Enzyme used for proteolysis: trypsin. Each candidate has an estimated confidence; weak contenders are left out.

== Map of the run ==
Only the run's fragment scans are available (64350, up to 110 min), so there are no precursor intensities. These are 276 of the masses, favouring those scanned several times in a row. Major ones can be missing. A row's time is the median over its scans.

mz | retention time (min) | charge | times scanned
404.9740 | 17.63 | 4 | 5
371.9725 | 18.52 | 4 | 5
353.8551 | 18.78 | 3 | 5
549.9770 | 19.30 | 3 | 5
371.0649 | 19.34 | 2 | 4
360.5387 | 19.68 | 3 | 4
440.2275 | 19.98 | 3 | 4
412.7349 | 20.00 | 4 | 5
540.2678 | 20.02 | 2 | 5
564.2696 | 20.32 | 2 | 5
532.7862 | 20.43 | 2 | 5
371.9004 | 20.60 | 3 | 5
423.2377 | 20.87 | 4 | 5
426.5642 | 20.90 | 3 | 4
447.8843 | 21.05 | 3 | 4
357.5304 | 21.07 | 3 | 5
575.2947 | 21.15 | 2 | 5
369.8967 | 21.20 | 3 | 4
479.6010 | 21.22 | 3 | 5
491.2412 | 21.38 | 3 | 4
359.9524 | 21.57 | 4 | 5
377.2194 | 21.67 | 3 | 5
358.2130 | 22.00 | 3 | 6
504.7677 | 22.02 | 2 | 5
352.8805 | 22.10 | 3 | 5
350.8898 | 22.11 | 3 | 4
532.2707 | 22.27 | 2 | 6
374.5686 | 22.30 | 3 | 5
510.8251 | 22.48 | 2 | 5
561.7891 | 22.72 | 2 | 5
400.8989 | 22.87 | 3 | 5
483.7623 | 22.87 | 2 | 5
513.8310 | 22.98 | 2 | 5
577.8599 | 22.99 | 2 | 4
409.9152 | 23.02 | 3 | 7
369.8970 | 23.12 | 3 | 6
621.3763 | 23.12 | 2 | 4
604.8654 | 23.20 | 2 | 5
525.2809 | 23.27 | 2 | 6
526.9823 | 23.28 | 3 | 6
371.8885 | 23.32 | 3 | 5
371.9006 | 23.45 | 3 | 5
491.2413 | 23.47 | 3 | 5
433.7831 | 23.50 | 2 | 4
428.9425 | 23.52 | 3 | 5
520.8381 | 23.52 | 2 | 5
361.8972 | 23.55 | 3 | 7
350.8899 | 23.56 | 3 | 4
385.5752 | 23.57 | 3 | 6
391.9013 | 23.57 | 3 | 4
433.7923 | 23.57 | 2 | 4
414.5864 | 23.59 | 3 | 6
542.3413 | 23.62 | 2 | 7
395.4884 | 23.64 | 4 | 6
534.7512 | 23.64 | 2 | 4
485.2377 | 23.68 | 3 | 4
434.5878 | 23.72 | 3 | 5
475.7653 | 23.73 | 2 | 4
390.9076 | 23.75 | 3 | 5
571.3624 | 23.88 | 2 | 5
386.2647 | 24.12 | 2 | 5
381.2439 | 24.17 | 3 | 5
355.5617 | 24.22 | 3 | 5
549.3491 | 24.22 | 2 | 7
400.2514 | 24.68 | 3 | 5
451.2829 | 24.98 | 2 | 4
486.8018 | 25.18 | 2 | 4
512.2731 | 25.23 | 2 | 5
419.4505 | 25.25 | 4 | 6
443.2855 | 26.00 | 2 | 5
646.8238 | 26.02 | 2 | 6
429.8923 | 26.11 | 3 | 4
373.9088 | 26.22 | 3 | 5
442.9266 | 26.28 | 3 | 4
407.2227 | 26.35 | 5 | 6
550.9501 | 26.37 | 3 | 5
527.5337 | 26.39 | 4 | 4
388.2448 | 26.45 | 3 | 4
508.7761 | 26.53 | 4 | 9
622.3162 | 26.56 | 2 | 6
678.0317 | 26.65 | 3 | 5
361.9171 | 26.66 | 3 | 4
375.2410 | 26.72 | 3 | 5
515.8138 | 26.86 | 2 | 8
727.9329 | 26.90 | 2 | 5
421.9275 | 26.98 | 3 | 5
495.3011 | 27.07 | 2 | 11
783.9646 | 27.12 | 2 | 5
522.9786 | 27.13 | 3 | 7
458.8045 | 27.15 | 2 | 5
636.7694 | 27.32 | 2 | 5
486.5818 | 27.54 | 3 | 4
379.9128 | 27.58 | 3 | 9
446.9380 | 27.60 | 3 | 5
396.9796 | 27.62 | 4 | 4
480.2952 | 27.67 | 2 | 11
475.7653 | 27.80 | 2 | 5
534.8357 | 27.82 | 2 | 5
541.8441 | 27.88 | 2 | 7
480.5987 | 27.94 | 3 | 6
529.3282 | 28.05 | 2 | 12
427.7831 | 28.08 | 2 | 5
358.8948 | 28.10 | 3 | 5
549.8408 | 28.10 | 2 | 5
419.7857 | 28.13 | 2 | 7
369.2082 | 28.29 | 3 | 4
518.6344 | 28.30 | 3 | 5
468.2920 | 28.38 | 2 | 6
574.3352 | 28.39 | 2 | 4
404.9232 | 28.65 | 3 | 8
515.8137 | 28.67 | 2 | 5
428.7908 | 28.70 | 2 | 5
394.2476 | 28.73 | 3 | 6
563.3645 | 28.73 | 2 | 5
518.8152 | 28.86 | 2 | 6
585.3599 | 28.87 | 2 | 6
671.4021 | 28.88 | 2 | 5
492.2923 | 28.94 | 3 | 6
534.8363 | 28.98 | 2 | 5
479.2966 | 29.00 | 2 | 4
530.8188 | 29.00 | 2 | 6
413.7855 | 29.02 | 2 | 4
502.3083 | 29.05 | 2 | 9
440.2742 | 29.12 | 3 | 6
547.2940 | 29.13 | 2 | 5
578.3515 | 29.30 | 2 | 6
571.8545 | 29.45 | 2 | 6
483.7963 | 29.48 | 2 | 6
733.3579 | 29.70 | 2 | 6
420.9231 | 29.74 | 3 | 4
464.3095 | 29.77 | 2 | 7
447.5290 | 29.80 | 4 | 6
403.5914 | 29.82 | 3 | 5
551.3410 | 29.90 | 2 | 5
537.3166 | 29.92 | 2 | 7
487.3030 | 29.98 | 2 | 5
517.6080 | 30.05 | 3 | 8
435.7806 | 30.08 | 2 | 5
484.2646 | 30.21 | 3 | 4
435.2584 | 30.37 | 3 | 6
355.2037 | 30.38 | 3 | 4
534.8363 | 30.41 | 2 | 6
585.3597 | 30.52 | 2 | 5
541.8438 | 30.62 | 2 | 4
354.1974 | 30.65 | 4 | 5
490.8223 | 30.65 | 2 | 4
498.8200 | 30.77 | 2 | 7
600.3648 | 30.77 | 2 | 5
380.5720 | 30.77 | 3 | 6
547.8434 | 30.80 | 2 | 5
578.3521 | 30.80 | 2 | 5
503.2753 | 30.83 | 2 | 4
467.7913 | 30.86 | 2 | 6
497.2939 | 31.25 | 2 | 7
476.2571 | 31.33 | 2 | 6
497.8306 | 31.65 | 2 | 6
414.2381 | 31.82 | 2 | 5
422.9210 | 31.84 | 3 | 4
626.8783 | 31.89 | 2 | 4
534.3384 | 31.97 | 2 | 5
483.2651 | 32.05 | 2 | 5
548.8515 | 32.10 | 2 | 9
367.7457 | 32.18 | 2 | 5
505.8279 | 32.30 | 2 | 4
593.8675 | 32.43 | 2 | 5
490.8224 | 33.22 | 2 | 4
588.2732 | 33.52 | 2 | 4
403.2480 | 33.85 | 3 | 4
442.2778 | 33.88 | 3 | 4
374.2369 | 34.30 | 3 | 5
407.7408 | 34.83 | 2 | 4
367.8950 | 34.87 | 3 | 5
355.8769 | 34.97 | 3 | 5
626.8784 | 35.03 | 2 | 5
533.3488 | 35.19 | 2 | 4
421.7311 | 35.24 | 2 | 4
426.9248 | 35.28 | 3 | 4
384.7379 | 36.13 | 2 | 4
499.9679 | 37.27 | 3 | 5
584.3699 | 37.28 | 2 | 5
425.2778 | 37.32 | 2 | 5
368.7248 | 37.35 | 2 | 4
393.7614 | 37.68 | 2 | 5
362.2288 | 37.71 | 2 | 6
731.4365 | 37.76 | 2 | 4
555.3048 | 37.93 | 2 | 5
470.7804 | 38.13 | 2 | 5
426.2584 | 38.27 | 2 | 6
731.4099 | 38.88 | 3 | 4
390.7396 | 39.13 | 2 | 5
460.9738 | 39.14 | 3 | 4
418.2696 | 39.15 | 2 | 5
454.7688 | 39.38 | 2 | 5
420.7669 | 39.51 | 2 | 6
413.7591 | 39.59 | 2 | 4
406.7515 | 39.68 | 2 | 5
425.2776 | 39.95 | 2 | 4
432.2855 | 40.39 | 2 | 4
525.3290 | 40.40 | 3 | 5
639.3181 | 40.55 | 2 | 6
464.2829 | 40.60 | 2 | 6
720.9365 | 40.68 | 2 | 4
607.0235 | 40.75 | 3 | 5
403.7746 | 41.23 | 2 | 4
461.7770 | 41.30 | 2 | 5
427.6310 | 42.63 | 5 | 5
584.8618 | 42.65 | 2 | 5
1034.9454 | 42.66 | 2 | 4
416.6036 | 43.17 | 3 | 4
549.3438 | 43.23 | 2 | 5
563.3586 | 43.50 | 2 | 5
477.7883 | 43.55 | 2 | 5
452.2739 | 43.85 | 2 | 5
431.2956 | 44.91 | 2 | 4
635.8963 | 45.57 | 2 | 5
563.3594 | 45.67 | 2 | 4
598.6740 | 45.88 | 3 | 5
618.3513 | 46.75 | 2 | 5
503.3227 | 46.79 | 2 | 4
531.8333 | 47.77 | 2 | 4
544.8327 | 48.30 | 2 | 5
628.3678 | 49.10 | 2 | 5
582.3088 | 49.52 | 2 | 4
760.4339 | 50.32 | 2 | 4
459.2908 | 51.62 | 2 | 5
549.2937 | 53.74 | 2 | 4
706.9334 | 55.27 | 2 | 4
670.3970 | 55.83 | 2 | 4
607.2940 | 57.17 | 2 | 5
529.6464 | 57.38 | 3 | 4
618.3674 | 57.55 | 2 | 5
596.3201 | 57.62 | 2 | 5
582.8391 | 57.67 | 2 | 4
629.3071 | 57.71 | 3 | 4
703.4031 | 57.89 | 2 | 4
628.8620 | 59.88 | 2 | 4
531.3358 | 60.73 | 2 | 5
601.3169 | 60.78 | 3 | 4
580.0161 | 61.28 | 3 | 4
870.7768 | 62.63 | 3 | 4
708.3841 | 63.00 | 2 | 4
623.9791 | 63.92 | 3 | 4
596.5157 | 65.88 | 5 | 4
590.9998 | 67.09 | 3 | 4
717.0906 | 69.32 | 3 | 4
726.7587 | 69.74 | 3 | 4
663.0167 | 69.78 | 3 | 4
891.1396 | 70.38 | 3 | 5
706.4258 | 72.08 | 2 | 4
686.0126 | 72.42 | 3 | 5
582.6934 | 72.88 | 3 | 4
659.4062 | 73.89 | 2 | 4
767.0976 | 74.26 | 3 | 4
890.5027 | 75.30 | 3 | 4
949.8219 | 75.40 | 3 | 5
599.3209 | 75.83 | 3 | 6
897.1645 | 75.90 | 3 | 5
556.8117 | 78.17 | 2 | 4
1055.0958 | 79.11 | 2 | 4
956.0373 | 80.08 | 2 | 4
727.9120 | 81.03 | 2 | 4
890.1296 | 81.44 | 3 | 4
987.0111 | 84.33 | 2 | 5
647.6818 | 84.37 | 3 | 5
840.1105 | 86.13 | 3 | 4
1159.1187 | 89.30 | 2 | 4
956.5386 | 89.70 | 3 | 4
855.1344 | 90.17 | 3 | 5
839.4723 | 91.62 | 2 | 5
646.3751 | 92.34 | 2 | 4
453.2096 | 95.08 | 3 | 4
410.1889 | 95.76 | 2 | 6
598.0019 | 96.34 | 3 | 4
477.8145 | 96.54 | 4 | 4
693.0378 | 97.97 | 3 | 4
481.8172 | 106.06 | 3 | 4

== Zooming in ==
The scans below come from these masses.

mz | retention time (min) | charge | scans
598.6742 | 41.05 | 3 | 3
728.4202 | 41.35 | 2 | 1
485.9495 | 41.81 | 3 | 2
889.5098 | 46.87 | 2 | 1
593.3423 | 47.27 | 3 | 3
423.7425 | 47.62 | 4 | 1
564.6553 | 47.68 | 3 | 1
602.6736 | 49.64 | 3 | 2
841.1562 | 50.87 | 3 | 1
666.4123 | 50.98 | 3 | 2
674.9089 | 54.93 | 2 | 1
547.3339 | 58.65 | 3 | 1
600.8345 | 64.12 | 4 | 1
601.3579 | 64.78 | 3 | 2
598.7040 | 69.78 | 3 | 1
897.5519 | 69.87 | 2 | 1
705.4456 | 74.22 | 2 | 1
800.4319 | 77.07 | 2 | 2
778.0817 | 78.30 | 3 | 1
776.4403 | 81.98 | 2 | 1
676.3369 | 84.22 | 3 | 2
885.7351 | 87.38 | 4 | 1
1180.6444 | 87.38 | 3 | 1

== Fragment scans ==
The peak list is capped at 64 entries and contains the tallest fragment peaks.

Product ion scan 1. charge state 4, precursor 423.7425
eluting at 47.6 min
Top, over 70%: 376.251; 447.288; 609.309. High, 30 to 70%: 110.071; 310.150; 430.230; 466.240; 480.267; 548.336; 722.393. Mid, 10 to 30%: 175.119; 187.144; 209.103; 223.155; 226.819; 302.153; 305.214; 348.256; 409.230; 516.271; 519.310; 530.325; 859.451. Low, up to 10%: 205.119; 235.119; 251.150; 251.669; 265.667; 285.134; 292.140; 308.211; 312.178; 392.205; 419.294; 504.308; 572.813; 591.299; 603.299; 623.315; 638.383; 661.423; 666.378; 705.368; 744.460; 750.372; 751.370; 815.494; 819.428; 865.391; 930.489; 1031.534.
Peptide call: [TMTpro]-AATLTAHIEAPHR (prob. 99%)
Ions assigned: 376.251 b1+, 447.288 b2+, 609.309 y5+, 722.393 y6+, 110.071 immonium H, 430.230 y7++, 548.336 b3+, 480.267 y4+, 310.150 int TAH, 409.230 y3+, 175.119 y1+, 530.325 b3-H2O+, 348.256 a1+, 305.214 whole tag, 223.155 int HI-CO, 516.271 y9++, 209.103 int AH, 859.451 y7+, 251.150 int HI, 419.294 a2+, 572.813 y10++, 312.178 y2+, 392.205 y3-NH3+, 815.494 b6-H2O+, 591.299 y5-H2O+, 930.489 y8+, 205.119 y3++, 292.140 int TAH-H2O, 1031.534 y9+, 705.368 y6-NH3+, 661.423 b4+, 235.119 int PH, 744.460 b5-H2O+

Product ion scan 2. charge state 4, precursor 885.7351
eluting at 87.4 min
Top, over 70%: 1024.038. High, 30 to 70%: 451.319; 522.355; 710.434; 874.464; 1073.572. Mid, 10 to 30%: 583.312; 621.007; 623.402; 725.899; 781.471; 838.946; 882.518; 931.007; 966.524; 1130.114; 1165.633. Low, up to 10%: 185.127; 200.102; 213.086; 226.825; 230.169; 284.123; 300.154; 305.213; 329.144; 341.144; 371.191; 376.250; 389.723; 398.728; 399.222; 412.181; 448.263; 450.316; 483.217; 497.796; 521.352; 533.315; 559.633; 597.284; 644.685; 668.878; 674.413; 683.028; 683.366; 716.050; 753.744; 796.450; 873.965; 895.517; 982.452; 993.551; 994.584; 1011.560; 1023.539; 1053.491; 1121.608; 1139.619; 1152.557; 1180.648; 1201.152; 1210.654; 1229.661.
Peptide call: [TMTpro]-AGYSLVVADRNPEAIADVIAAGAETASTAK[TMTpro] (prob. 99%)
Ions assigned: 1024.038 b17++, 874.464 b14++, 1073.572 b18++, 522.355 y2+, 710.434 y4+, 451.319 y1+, 931.007 b15++, 1130.114 b19++, 838.946 b13++, 623.402 y3+, 725.899 b11++, 781.471 y5+, 1165.633 b20++, 966.524 b16++, 882.518 y6+, 796.450 b5+, 683.366 b4+, 1011.560 y7+, 1201.152 b21++, 895.517 b6+, 1139.619 y9+, 668.878 b10++, 300.154 int IAD, 1229.661 b22++, 597.284 int PEAIAD, 1180.648 b9+, 1121.608 y9-H2O+, 371.191 int AIAD, 412.181 int NPEA, 994.584 b7+, 1210.654 y10+, 200.102 int AAG, 993.551 y7-H2O+, 185.127 int AI, 341.144 int NPE, 376.250 b1+, 305.213 whole tag, 329.144 int AGAE, 399.222 int IADV

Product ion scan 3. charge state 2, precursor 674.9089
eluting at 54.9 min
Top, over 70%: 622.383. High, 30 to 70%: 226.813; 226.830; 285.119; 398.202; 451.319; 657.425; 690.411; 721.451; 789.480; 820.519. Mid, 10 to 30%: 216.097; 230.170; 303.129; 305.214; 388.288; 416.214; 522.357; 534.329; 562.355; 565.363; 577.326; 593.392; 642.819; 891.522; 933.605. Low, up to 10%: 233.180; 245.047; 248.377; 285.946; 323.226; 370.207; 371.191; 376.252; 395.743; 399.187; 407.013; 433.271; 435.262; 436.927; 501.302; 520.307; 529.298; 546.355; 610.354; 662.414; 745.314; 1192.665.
Peptide call: TNSIIVVGNK[TMTpro] (prob. 99%)
Ions assigned: 622.383 y3+, 721.451 y4+, 451.319 y1+, 285.119 b3-H2O+, 820.519 y5+, 398.202 b4-H2O+, 303.129 b3+, 933.605 y6+, 416.214 b4+, 305.214 whole tag, 216.097 b2+, 565.363 y2+, 370.207 int VVGN, 610.354 b6-H2O+, 529.298 b5+, 501.302 a5+, 399.187 b4-NH3+

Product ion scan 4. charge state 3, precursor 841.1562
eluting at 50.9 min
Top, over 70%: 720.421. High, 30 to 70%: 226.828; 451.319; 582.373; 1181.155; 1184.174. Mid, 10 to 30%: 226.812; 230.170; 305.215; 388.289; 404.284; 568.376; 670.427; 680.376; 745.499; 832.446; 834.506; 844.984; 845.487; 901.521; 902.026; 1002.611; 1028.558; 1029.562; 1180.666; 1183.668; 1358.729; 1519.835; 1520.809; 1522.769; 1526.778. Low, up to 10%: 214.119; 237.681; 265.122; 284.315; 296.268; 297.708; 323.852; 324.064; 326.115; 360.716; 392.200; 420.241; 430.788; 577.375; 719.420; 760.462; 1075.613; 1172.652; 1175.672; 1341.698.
Peptide call: [TMTpro]-VAQGAK[TMTpro]PGEGGQLPGDK[TMTpro] (prob. 90%)
Ions assigned: 720.421 y4+, 451.319 y1+, 582.373 b6++, 845.487 b12++ isotope, 404.284 b1+, 1358.729 y11+, 844.984 b12++, 902.026 b13++ isotope, 305.215 whole tag, 901.521 b13++, 360.716 y4++, 1341.698 y11-NH3+, 1075.613 y8+

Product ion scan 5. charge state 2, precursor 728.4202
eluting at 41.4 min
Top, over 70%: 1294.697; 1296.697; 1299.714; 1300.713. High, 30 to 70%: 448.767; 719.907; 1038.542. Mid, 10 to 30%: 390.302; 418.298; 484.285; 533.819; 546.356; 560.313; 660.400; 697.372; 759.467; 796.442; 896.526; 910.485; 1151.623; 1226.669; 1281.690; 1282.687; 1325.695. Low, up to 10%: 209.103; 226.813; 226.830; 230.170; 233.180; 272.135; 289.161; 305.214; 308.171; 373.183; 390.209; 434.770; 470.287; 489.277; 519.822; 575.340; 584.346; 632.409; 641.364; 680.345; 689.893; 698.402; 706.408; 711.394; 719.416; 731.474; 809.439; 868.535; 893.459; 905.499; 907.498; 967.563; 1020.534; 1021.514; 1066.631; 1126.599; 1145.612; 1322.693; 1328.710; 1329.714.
Peptide call: [TMTpro]-LQNVHAVTNR (prob. 99%)
Ions assigned: 1038.542 y9+, 448.767 b5++, 719.907 precursor-NH3++, 759.467 b4+, 484.285 b6++, 418.298 b1+, 660.400 b3+, 697.372 y6+, 910.485 y8+, 560.313 y5+, 390.302 a1+, 896.526 b5+, 796.442 y7+, 546.356 b2+, 533.819 b7++, 305.214 whole tag, 390.209 y3+, 967.563 b6+, 719.416 precursor-H2O++, 680.345 y6-NH3+, 1066.631 b7+, 489.277 y4+, 731.474 a4+, 1021.514 y9-NH3+, 575.340 b8-H2O++, 893.459 y8-NH3+, 1020.534 y9-H2O+, 272.135 y2-NH3+, 373.183 y3-NH3+, 308.171 int VHA, 641.364 b9++, 209.103 int HA, 289.161 y2+, 584.346 b8++, 868.535 a5+, 632.409 a3+

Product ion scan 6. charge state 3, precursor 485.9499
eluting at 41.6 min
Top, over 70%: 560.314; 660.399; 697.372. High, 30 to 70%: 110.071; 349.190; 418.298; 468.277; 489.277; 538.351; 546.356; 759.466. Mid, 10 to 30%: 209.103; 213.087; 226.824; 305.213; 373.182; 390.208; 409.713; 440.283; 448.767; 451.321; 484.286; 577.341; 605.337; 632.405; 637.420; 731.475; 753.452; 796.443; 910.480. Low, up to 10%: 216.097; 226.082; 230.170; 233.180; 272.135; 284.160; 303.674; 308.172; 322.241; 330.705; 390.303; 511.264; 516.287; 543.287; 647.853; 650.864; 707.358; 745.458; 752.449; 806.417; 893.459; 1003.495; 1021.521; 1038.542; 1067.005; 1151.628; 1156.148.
Same neutral mass as scan 5, at another charge and at about the same time. Shared peaks include that scan's b6++, y3+, y4+, y5+, y6+, y7+, y8+ and y9+.
Peptide call: [TMTpro]-LQNVHAVTNR (prob. 99%)
Ions assigned: 560.314 y5+, 660.399 b3+, 697.372 y6+, 110.071 immonium H, 546.356 b2+, 418.298 b1+, 489.277 y4+, 759.466 b4+, 349.190 y6++, 305.213 whole tag, 448.767 b5++, 910.480 y8+, 484.286 b6++, 390.208 y3+, 209.103 int HA, 731.475 a4+, 796.443 y7+, 632.405 a3+, 373.182 y3-NH3+, 1038.542 y9+, 1021.521 y9-NH3+, 272.135 y2-NH3+, 308.172 int VHA, 390.303 a1+, 543.287 y5-NH3+, 511.264 y9-NH3++, 216.097 int TN, 893.459 y8-NH3+

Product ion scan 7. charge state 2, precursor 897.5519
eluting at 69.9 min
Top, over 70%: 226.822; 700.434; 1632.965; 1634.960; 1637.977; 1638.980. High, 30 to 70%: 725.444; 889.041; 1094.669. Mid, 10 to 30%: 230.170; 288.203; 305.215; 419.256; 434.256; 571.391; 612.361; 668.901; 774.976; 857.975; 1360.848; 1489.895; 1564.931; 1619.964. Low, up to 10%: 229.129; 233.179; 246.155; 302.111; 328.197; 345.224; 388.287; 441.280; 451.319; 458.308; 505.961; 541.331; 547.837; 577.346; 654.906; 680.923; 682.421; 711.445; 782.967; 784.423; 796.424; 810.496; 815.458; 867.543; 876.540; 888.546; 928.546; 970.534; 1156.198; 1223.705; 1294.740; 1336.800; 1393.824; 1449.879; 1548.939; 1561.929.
Peptide call: [TMTpro]-EK[TMTpro]LDELIVAR (prob. 99%)
Ions assigned: 700.434 y6+, 725.444 b7++, 1094.669 b4+, 889.041 precursor-NH3++, 571.391 y5+, 668.901 b6++, 774.976 b8++, 612.361 b5++, 1360.848 y9+, 305.215 whole tag, 434.256 b1+, 1548.939 b8+, 815.458 y7+, 888.546 precursor-H2O++, 810.496 b9++, 928.546 y8+, 1223.705 b5+, 345.224 y3+, 229.129 y2-NH3+, 1449.879 b7+, 1336.800 b6+, 680.923 y9++, 246.155 y2+, 328.197 y3-NH3+, 458.308 y4+, 441.280 y4-NH3+, 682.421 y6-H2O+

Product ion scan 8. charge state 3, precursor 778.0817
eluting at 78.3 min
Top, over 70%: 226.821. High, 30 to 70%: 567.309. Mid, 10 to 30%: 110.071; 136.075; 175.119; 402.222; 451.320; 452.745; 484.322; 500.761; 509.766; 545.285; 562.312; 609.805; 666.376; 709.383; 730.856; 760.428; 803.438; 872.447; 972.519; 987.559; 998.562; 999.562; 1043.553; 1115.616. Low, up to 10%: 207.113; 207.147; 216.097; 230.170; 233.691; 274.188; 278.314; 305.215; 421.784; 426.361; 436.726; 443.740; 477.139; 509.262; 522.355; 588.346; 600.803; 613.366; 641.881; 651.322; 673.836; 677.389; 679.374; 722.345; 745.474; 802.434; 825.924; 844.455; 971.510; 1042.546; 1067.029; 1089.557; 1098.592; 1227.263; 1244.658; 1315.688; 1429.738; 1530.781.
Peptide call: [TMTpro]-EQFYVAYQPVVDTQALR selected as M+1 (prob. 99%)
Ions assigned: 999.562 y9+ isotope, 872.447 b4+, 136.075 immonium Y, 998.562 y9+, 709.383 b3+, 175.119 y1+, 545.285 b2-NH3+, 562.312 b2+, 972.519 b5+ isotope, 803.438 y7+ isotope, 1043.553 b6+ isotope, 1042.546 b6+, 588.346 y5+, 802.434 y7+, 971.510 b5+, 844.455 a4+, 305.215 whole tag

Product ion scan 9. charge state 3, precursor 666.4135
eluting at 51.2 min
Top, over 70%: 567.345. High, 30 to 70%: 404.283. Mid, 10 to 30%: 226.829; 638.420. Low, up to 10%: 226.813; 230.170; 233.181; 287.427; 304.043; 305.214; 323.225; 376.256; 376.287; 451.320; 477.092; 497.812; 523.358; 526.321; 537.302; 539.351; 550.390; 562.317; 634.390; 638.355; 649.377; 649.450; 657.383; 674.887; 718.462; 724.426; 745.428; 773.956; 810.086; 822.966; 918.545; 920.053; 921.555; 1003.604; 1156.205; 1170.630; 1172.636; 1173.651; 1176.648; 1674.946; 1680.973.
Peptide call: [TMTpro]-AAN[Deamidated]K[TMTpro]GPAEVVK[TMTpro] (prob. 75%)
Ions assigned: 562.317 b3+, 718.462 y8++, 451.320 y1+, 305.214 whole tag, 674.887 b8++, 724.426 b9++, 526.321 b5++, 773.956 b10++, 376.256 b1+, 497.812 b4++, 550.390 y2+, 1003.604 y7+, 649.450 y3+

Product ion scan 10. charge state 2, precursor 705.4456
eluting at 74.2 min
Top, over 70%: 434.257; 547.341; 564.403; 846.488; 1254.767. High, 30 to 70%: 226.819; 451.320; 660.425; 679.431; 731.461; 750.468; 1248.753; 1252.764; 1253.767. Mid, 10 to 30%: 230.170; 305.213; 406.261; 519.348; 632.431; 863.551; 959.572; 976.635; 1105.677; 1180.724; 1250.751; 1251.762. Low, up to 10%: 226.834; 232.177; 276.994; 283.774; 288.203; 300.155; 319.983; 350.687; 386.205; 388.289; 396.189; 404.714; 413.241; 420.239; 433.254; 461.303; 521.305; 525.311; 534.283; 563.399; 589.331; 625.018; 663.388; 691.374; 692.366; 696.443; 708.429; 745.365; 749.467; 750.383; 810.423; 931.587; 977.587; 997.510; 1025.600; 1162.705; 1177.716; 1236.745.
Peptide call: [TMTpro]-ELIADLK[TMTpro] (prob. 99%)
Ions assigned: 846.488 b5+, 564.403 y2+, 434.257 b1+, 547.341 b2+, 750.468 y4+, 660.425 b3+, 451.320 y1+, 679.431 y3+, 731.461 b4+, 959.572 b6+, 863.551 y5+, 976.635 y6+, 305.213 whole tag, 632.431 a3+, 406.261 a1+, 519.348 a2+, 696.443 precursor-H2O++, 413.241 int LIAD, 300.155 int IAD

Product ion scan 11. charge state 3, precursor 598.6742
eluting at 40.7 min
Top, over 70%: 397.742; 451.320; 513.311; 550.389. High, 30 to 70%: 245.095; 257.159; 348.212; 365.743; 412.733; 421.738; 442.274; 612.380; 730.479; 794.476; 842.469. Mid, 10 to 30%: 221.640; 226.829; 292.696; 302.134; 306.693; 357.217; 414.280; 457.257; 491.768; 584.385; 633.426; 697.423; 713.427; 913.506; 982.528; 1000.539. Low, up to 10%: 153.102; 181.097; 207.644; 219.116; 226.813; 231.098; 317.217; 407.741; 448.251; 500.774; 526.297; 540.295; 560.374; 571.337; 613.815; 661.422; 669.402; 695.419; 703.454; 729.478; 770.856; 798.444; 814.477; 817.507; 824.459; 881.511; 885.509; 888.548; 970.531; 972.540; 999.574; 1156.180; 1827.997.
Peptide call: [TMTpro]-HAVTEASPM[Oxidation]VK[TMTpro] (prob. 99%)
Ions assigned: 451.320 y1+, 397.742 y4++, 550.389 y2+, 513.311 b2+, 612.380 b3+, 730.479 y4-CH4SO+, 348.212 b4-H2O++, 421.738 b5++, 442.274 b1+, 365.743 y4-CH4SO++, 245.095 int PM[Oxidation], 257.159 b2++, 794.476 y4+, 412.733 b5-H2O++, 842.469 b5+, 633.426 y3-CH4SO+, 306.693 b3++, 913.506 b6+, 357.217 b4++, 457.257 b6++, 697.423 y3+, 491.768 b7-H2O++, 982.528 b7-H2O+, 1000.539 b7+, 713.427 b4+, 584.385 a3+, 221.640 b1++, 302.134 int TEA, 414.280 a1+, 448.251 b6-H2O++, 695.419 b4-H2O+, 817.507 y5-CH4SO+, 500.774 b7++, 972.540 a7+, 231.098 int TE, 540.295 b8-H2O++, 824.459 b5-H2O+, 814.477 a5+, 881.511 y5+, 885.509 a6+, 613.815 b9-H2O++, 888.548 y6-CH4SO+

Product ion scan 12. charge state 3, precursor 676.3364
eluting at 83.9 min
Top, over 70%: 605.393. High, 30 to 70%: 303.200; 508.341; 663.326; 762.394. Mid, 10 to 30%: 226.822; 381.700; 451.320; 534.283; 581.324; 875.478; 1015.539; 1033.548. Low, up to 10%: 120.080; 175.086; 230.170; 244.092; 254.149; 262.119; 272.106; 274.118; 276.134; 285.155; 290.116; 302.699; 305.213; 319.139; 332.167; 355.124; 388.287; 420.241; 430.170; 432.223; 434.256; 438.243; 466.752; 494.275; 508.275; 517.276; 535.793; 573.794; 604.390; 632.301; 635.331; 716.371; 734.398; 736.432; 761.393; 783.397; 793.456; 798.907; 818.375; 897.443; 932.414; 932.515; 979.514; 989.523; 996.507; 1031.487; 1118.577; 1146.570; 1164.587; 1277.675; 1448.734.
Peptide call: [TMTpro]-EFW[Oxidation]NVVNWDEAAAR (prob. 40%)
Ions assigned: 581.324 b2+, 517.276 y5+, 120.080 immonium F, 897.443 b4+, 434.256 b1+, 783.397 b3+, 1031.487 y9+, 932.414 y8+, 305.213 whole tag, 632.301 y6+, 818.375 y7+, 996.507 b5+

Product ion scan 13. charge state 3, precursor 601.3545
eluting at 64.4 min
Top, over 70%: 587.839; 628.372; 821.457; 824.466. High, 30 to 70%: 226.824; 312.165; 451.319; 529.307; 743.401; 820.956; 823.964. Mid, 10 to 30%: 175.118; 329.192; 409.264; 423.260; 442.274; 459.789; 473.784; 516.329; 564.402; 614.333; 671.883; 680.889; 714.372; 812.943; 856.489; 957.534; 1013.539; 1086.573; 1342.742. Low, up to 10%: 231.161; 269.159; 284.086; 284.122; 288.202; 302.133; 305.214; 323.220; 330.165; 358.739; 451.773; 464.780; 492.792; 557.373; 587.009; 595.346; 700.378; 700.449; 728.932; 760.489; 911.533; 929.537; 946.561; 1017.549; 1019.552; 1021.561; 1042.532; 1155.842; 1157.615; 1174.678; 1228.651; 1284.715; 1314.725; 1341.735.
Peptide call: [TMTpro]-RLAAETIDVSLPGR (prob. 99%)
Ions assigned: 587.839 b8++, 628.372 y6+, 312.165 y3-NH3+, 743.401 y7+, 529.307 y5+, 329.192 y3+, 680.889 b10++, 175.118 y1+, 671.883 b10-H2O++, 957.534 y9+, 473.784 b6++, 423.260 b5++, 856.489 y8+, 442.274 y4+, 1086.573 y10+, 1342.742 y13+ isotope, 557.373 b2-NH3+, 1228.651 y12+, 595.346 precursor-H2O+++, 1341.735 y13+, 1174.678 b8+, 305.214 whole tag, 464.780 b6-H2O++, 1157.615 y11+, 929.537 b6-NH3+, 231.161 b1++, 323.220 b3++, 284.122 int AET-H2O, 358.739 b4++, 302.133 int AET, 946.561 b6+, 330.165 int TID

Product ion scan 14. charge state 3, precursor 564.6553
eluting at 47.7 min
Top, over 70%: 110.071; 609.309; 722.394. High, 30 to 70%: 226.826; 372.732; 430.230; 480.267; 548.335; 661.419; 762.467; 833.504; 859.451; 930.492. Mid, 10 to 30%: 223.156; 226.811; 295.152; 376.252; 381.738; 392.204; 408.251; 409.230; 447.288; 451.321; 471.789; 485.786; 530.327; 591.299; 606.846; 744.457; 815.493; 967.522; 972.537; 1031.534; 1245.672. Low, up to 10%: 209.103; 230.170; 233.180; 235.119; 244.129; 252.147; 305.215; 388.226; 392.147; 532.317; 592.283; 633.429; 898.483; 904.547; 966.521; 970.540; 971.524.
Same neutral mass as scan 1, in a different charge state and at about the same time. The peaks in common include that scan's y3+, y4+, y5+, y6+, y7+, y7++, y8+ and y9+.
Peptide call: [TMTpro]-AATLTAHIEAPHR (prob. 99%)
Ions assigned: 609.309 y5+, 722.394 y6+, 110.071 immonium H, 480.267 y4+, 833.504 b6+, 548.335 b3+, 661.419 b4+, 859.451 y7+, 762.467 b5+, 930.492 y8+, 430.230 y7++, 1031.534 y9+, 447.288 b2+, 744.457 b5-H2O+, 815.493 b6-H2O+, 409.230 y3+, 376.252 b1+, 530.327 b3-H2O+, 485.786 b7++, 606.846 b9++, 392.204 y3-NH3+, 591.299 y5-H2O+, 295.152 y2-NH3+, 1245.672 y11+, 305.215 whole tag, 633.429 a4+, 235.119 int PH, 592.283 y5-NH3+, 209.103 int AH

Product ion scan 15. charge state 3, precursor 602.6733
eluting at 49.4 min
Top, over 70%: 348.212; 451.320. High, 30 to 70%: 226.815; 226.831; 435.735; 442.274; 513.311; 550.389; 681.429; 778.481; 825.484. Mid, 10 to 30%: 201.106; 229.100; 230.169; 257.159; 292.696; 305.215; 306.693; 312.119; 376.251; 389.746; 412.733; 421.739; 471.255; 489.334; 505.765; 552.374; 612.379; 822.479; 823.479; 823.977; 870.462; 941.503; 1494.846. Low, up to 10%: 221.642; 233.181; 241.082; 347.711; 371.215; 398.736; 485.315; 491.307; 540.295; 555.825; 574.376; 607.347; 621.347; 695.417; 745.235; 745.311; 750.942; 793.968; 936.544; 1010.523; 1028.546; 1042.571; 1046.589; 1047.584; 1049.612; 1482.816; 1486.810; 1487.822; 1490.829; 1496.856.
Compared with scan 11, the neutral mass is about 12.00 Da heavier. The peaks in common include that scan's b1+, b1++, b2+, b2++, b3+, b3++, y1+ and y2+.
Peptide call: [TMTpro]-HAVT[Formyl]EASPMVK[TMTpro] (prob. 90%)
Ions assigned: 451.320 y1+, 550.389 y2+, 778.481 y4+, 435.735 b5++, 513.311 b2+, 442.274 b1+, 681.429 y3+, 505.765 b7-H2O++, 612.379 b3+, 257.159 b2++, 306.693 b3++, 941.503 b6+, 389.746 y4++, 201.106 int PM-CO, 305.215 whole tag, 870.462 b5+, 471.255 b6++, 229.100 int PM, 1047.584 y7-H2O+, 221.642 b1++, 371.215 b4++, 485.315 a2+, 1010.523 b7-H2O+, 936.544 y6+

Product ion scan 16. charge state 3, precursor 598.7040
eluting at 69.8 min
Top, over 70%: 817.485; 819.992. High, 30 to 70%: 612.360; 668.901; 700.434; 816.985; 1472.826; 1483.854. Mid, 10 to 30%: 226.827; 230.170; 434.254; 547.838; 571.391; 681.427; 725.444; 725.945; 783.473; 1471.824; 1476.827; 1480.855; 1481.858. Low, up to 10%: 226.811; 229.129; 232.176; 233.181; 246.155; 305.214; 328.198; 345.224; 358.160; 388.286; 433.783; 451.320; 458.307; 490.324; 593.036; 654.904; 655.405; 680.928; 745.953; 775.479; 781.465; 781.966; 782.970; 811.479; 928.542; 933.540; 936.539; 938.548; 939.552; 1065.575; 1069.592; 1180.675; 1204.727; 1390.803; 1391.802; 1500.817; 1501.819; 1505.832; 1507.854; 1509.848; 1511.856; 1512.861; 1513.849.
The same neutral mass as scan 7, in a different charge state and at about the same time. Recurring here: scan 7's b7++, y2+, y3+, y4+, y5+, y6+, y8+ and y9++.
Peptide call: [TMTpro]-EK[TMTpro]LDELIVAR (prob. 99%)
Ions assigned: 700.434 y6+, 668.901 b6++, 612.360 b5++, 547.838 b4++, 725.945 b7++ isotope, 725.444 b7++, 571.391 y5+, 434.254 b1+, 681.427 y9++ isotope, 433.783 b2++, 928.542 y8+, 680.928 y9++, 345.224 y3+, 305.214 whole tag, 229.129 y2-NH3+, 328.198 y3-NH3+, 246.155 y2+, 490.324 b3++, 458.307 y4+, 358.160 int LDE

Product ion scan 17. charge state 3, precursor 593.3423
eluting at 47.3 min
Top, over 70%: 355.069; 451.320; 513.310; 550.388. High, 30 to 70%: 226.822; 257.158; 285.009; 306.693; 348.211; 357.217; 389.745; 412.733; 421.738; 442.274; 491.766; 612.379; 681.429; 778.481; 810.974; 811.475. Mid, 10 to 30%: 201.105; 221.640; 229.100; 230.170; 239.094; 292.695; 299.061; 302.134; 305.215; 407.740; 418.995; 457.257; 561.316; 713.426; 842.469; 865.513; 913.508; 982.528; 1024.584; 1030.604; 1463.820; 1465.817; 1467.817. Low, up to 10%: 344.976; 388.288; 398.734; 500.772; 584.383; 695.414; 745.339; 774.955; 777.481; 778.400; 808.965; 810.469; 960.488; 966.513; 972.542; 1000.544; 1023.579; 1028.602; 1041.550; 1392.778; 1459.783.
Relative to scan 11, this peptide measures about 16.00 Da lighter. Recurring here: that scan's b5+, b5++, b6+, b6++, b7+, b7++, y1+ and y2+. Moved by the same mass, divided by the ion's charge: scan 11's y3+ to 681.429, y4+ to 778.481, y4++ to 389.745, y5+ to 865.513.
Peptide call: [TMTpro]-HAVTEASPMVK[TMTpro] (prob. 99%)
Ions assigned: 451.320 y1+, 550.388 y2+, 513.310 b2+, 778.481 y4+, 348.211 b4-H2O++, 421.738 b5++, 612.379 b3+, 442.274 b1+, 681.429 y3+, 412.733 b5-H2O++, 306.693 b3++, 357.217 b4++, 491.766 b7-H2O++, 257.158 b2++, 389.745 y4++, 201.105 int PM-CO, 457.257 b6++, 229.100 int PM, 221.640 b1++, 842.469 b5+, 913.508 b6+, 305.215 whole tag, 982.528 b7-H2O+, 302.134 int TEA, 865.513 y5+, 713.426 b4+, 584.383 a3+, 1000.544 b7+, 695.414 b4-H2O+, 500.772 b7++, 972.542 a7+

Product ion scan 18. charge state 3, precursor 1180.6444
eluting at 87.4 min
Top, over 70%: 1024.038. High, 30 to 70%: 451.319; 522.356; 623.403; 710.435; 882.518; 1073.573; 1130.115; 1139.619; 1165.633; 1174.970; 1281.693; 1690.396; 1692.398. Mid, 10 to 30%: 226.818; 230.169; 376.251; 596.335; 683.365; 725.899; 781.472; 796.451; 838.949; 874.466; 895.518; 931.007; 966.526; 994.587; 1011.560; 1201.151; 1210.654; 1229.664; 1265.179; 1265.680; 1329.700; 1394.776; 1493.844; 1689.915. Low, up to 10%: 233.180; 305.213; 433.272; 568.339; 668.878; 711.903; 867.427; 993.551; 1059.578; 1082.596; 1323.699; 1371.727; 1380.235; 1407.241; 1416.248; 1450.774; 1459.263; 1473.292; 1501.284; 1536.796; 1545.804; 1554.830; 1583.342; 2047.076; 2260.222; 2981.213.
The same neutral mass as scan 2, in a different charge state and at about the same time. Shared peaks include scan 2's y2+, y3+, y4+, y5+, y6+, y7+, y9+ and y10+.
Peptide call: [TMTpro]-AGYSLVVADRNPEAIADVIAAGAETASTAK[TMTpro] (prob. 99%)
Ions assigned: 1024.038 b17++, 1073.573 b18++, 1130.115 b19++, 710.435 y4+, 451.319 y1+, 1165.633 b20++, 1139.619 y9+, 522.356 y2+, 1281.693 y11+, 882.518 y6+, 1174.970 precursor-NH3+++, 623.403 y3+, 1201.151 b21++, 781.472 y5+, 1210.654 y10+, 931.007 b15++, 1011.560 y7+, 895.518 b6+, 1265.680 b23++ isotope, 376.251 b1+, 874.466 b14++, 966.526 b16++, 796.451 b5+, 1493.844 y13+, 1229.664 b22++, 838.949 b13++, 1394.776 y12+, 994.587 b7+, 1329.700 b24++, 1265.179 b23++, 596.335 b3+, 725.899 b11++, 683.365 b4+, 305.213 whole tag, 1082.596 y8+, 668.878 b10++, 433.272 b2+, 2047.076 b17+, 993.551 y7-H2O+, 1380.235 b25++, 1501.284 b28-NH3++, 1407.241 b26-NH3++, 1545.804 y28-NH3++, 568.339 a3+, 1536.796 b29-NH3++, 1459.263 b27++

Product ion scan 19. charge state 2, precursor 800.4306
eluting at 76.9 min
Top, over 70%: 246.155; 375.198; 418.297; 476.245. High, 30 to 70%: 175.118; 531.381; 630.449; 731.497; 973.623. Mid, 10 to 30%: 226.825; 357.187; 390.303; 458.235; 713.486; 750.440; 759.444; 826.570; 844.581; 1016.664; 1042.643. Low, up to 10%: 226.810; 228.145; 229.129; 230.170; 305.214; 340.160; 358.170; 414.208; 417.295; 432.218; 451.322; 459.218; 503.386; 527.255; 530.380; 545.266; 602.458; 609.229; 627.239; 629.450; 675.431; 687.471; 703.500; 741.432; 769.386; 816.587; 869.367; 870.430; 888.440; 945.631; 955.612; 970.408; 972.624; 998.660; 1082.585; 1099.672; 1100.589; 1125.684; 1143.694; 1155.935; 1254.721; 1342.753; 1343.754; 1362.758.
Peptide call: [TMTpro]-IIVTLEC[Trioxidation]TEAR (prob. 90%)
Ions assigned: 375.198 y3+, 476.245 y4+, 246.155 y2+, 418.297 b1+, 531.381 b2+, 175.118 y1+, 630.449 b3+, 973.623 b6+, 731.497 b4+, 390.303 a1+, 844.581 b5+, 826.570 b5-H2O+, 458.235 y4-H2O+, 713.486 b4-H2O+, 357.187 y3-H2O+, 305.214 whole tag, 627.239 y5+, 970.408 y8+, 602.458 a3+, 229.129 y2-NH3+, 945.631 a6+, 503.386 a2+, 869.367 y7+, 609.229 y5-H2O+, 816.587 a5+, 703.500 a4+, 459.218 y4-NH3+, 955.612 b6-H2O+, 358.170 y3-NH3+, 228.145 y2-H2O+

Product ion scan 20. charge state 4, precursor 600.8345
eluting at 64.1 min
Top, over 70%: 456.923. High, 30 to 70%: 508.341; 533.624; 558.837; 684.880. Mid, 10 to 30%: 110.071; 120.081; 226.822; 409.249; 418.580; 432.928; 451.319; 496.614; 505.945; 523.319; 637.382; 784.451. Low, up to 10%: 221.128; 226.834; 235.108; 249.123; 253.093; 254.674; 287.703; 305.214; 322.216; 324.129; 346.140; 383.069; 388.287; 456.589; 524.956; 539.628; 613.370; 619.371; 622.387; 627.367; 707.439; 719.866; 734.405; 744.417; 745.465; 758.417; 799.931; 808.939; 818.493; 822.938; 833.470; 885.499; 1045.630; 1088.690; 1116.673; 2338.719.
Peptide call: [TMTpro]-IRQTIEAHDFTFEGK[TMTpro] (prob. 99%)
Ions assigned: 456.923 b9+++, 558.837 b7++, 508.341 y2+, 684.880 b9++, 637.382 y3+, 523.319 b6++, 110.071 immonium H, 418.580 b8+++, 451.319 y1+, 784.451 y4+, 120.081 immonium F, 505.945 b10+++, 627.367 b8++, 799.931 b11-H2O++, 619.371 y3-H2O+, 305.214 whole tag, 1116.673 b7+, 249.123 int FT, 539.628 b11+++, 885.499 y5+, 221.128 int FT-CO, 253.093 int HD, 1045.630 b6+, 758.417 b10++, 324.129 int AHD, 287.703 b2++, 254.674 y2++, 808.939 b11++

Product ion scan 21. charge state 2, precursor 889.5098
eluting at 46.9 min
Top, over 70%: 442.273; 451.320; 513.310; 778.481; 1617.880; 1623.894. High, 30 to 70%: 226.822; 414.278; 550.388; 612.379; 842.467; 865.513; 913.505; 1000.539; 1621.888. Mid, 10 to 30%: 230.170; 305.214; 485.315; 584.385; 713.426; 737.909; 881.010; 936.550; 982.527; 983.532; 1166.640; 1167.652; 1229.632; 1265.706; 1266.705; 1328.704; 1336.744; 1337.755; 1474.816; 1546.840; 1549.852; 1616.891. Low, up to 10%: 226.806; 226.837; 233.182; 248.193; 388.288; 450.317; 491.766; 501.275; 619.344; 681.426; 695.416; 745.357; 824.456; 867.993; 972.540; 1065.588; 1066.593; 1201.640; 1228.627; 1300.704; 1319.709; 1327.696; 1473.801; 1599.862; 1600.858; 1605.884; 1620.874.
Same neutral mass as scan 17, in a different charge state and at about the same time. The peaks in common include scan 17's b5+, b6+, b7+, y1+, y2+, y3+, y4+ and y5+.
Peptide call: [TMTpro]-HAVTEASPMVK[TMTpro] (prob. 99%)
Ions assigned: 778.481 y4+, 442.273 b1+, 451.320 y1+, 513.310 b2+, 612.379 b3+, 1000.539 b7+, 414.278 a1+, 842.467 b5+, 913.505 b6+, 550.388 y2+, 865.513 y5+, 1167.652 y8+ isotope, 1166.640 y8+, 305.214 whole tag, 936.550 y6+, 983.532 b7-H2O+ isotope, 982.527 b7-H2O+, 713.426 b4+, 1336.744 y10+, 584.385 a3+, 1265.706 y9+, 485.315 a2+, 1327.696 b10+, 1066.593 y7+ isotope, 1228.627 b9+, 695.416 b4-H2O+, 1065.588 y7+, 491.766 b7-H2O++, 972.540 a7+, 681.426 y3+, 824.456 b5-H2O+, 1319.709 y10-NH3+

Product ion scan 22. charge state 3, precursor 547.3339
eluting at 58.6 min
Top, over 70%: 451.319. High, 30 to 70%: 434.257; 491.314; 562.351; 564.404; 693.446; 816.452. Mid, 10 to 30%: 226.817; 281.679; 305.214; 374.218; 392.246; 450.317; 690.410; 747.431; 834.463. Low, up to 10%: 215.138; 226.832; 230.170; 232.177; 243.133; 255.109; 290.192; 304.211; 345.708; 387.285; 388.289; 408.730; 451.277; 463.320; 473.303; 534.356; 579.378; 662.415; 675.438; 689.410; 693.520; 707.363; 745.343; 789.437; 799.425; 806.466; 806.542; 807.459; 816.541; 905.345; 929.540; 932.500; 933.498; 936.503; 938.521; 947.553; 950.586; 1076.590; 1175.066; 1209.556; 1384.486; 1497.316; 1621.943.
Peptide call: [TMTpro]-SVAQGSIEIK[TMTpro] (prob. 99%)
Ions assigned: 451.319 y1+, 562.351 b3+, 564.404 y2+, 491.314 b2+, 816.452 b6-H2O+, 693.446 y3+, 834.463 b6+, 392.246 b1+, 747.431 b5+, 690.410 b4+, 305.214 whole tag, 675.438 y3-H2O+, 215.138 int IE-CO, 473.303 b2-H2O+, 243.133 int IE, 463.320 a2+, 1076.590 b8+, 806.466 a6+, 534.356 a3+, 947.553 b7+, 662.415 a4+, 950.586 y6+, 929.540 b7-H2O+

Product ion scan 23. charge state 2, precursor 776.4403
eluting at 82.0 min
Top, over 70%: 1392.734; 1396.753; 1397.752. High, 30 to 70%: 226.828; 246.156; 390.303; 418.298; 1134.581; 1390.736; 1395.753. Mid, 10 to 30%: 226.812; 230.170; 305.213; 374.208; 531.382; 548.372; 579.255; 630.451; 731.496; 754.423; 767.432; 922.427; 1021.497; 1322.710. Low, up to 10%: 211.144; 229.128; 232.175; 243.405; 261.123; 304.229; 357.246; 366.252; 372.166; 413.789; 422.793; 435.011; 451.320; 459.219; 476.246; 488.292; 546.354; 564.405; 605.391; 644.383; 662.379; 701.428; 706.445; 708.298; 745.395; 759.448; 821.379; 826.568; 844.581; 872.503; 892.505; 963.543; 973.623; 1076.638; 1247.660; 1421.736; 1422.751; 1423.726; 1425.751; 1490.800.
Relative to scan 19, this peptide measures about 47.98 Da lighter. The peaks in common include scan 19's b1+, b2+, b3+, b4+, b5+, b6+, y2+ and y4+. Shifted by that mass: that scan's y5+ to 579.255, y7+ to 821.379, y8+ to 922.427.
Peptide call: [TMTpro]-IIVTLECTEAR (prob. 99%)
Ions assigned: 418.298 b1+, 1134.581 y10+, 246.156 y2+, 390.303 a1+, 630.451 b3+, 531.382 b2+, 1021.497 y9+, 731.496 b4+, 305.213 whole tag, 579.255 y5+, 922.427 y8+, 767.432 precursor-H2O++, 476.246 y4+, 973.623 b6+, 1076.638 b7+, 844.581 b5+, 826.568 b5-H2O+, 708.298 y6+, 821.379 y7+, 229.128 y2-NH3+, 459.219 y4-NH3+

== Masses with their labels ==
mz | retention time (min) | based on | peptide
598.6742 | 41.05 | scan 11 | [TMTpro]-HAVTEASPM[Oxidation]VK[TMTpro]
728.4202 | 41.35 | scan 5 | [TMTpro]-LQNVHAVTNR
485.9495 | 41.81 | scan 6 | [TMTpro]-LQNVHAVTNR
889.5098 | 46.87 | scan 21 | [TMTpro]-HAVTEASPMVK[TMTpro]
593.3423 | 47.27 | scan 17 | [TMTpro]-HAVTEASPMVK[TMTpro]
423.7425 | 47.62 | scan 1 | [TMTpro]-AATLTAHIEAPHR
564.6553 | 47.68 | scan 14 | [TMTpro]-AATLTAHIEAPHR
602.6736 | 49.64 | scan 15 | [TMTpro]-HAVT[Formyl]EASPMVK[TMTpro]
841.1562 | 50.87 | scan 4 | [TMTpro]-VAQGAK[TMTpro]PGEGGQLPGDK[TMTpro]
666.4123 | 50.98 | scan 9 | [TMTpro]-AAN[Deamidated]K[TMTpro]GPAEVVK[TMTpro] (uncertain)
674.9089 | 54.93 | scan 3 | TNSIIVVGNK[TMTpro]
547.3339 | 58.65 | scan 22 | [TMTpro]-SVAQGSIEIK[TMTpro]
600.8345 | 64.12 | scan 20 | [TMTpro]-IRQTIEAHDFTFEGK[TMTpro]
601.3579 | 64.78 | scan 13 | [TMTpro]-RLAAETIDVSLPGR
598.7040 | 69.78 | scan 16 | [TMTpro]-EK[TMTpro]LDELIVAR
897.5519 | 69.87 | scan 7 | [TMTpro]-EK[TMTpro]LDELIVAR
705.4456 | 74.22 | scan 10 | [TMTpro]-ELIADLK[TMTpro]
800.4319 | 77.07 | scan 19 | [TMTpro]-IIVTLEC[Trioxidation]TEAR
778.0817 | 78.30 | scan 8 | [TMTpro]-EQFYVAYQPVVDTQALR selected as M+1
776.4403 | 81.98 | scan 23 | [TMTpro]-IIVTLECTEAR
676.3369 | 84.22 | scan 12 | [TMTpro]-EFW[Oxidation]NVVNWDEAAAR (only a guess)
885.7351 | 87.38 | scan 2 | [TMTpro]-AGYSLVVADRNPEAIADVIAAGAETASTAK[TMTpro]
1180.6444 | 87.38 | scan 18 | [TMTpro]-AGYSLVVADRNPEAIADVIAAGAETASTAK[TMTpro]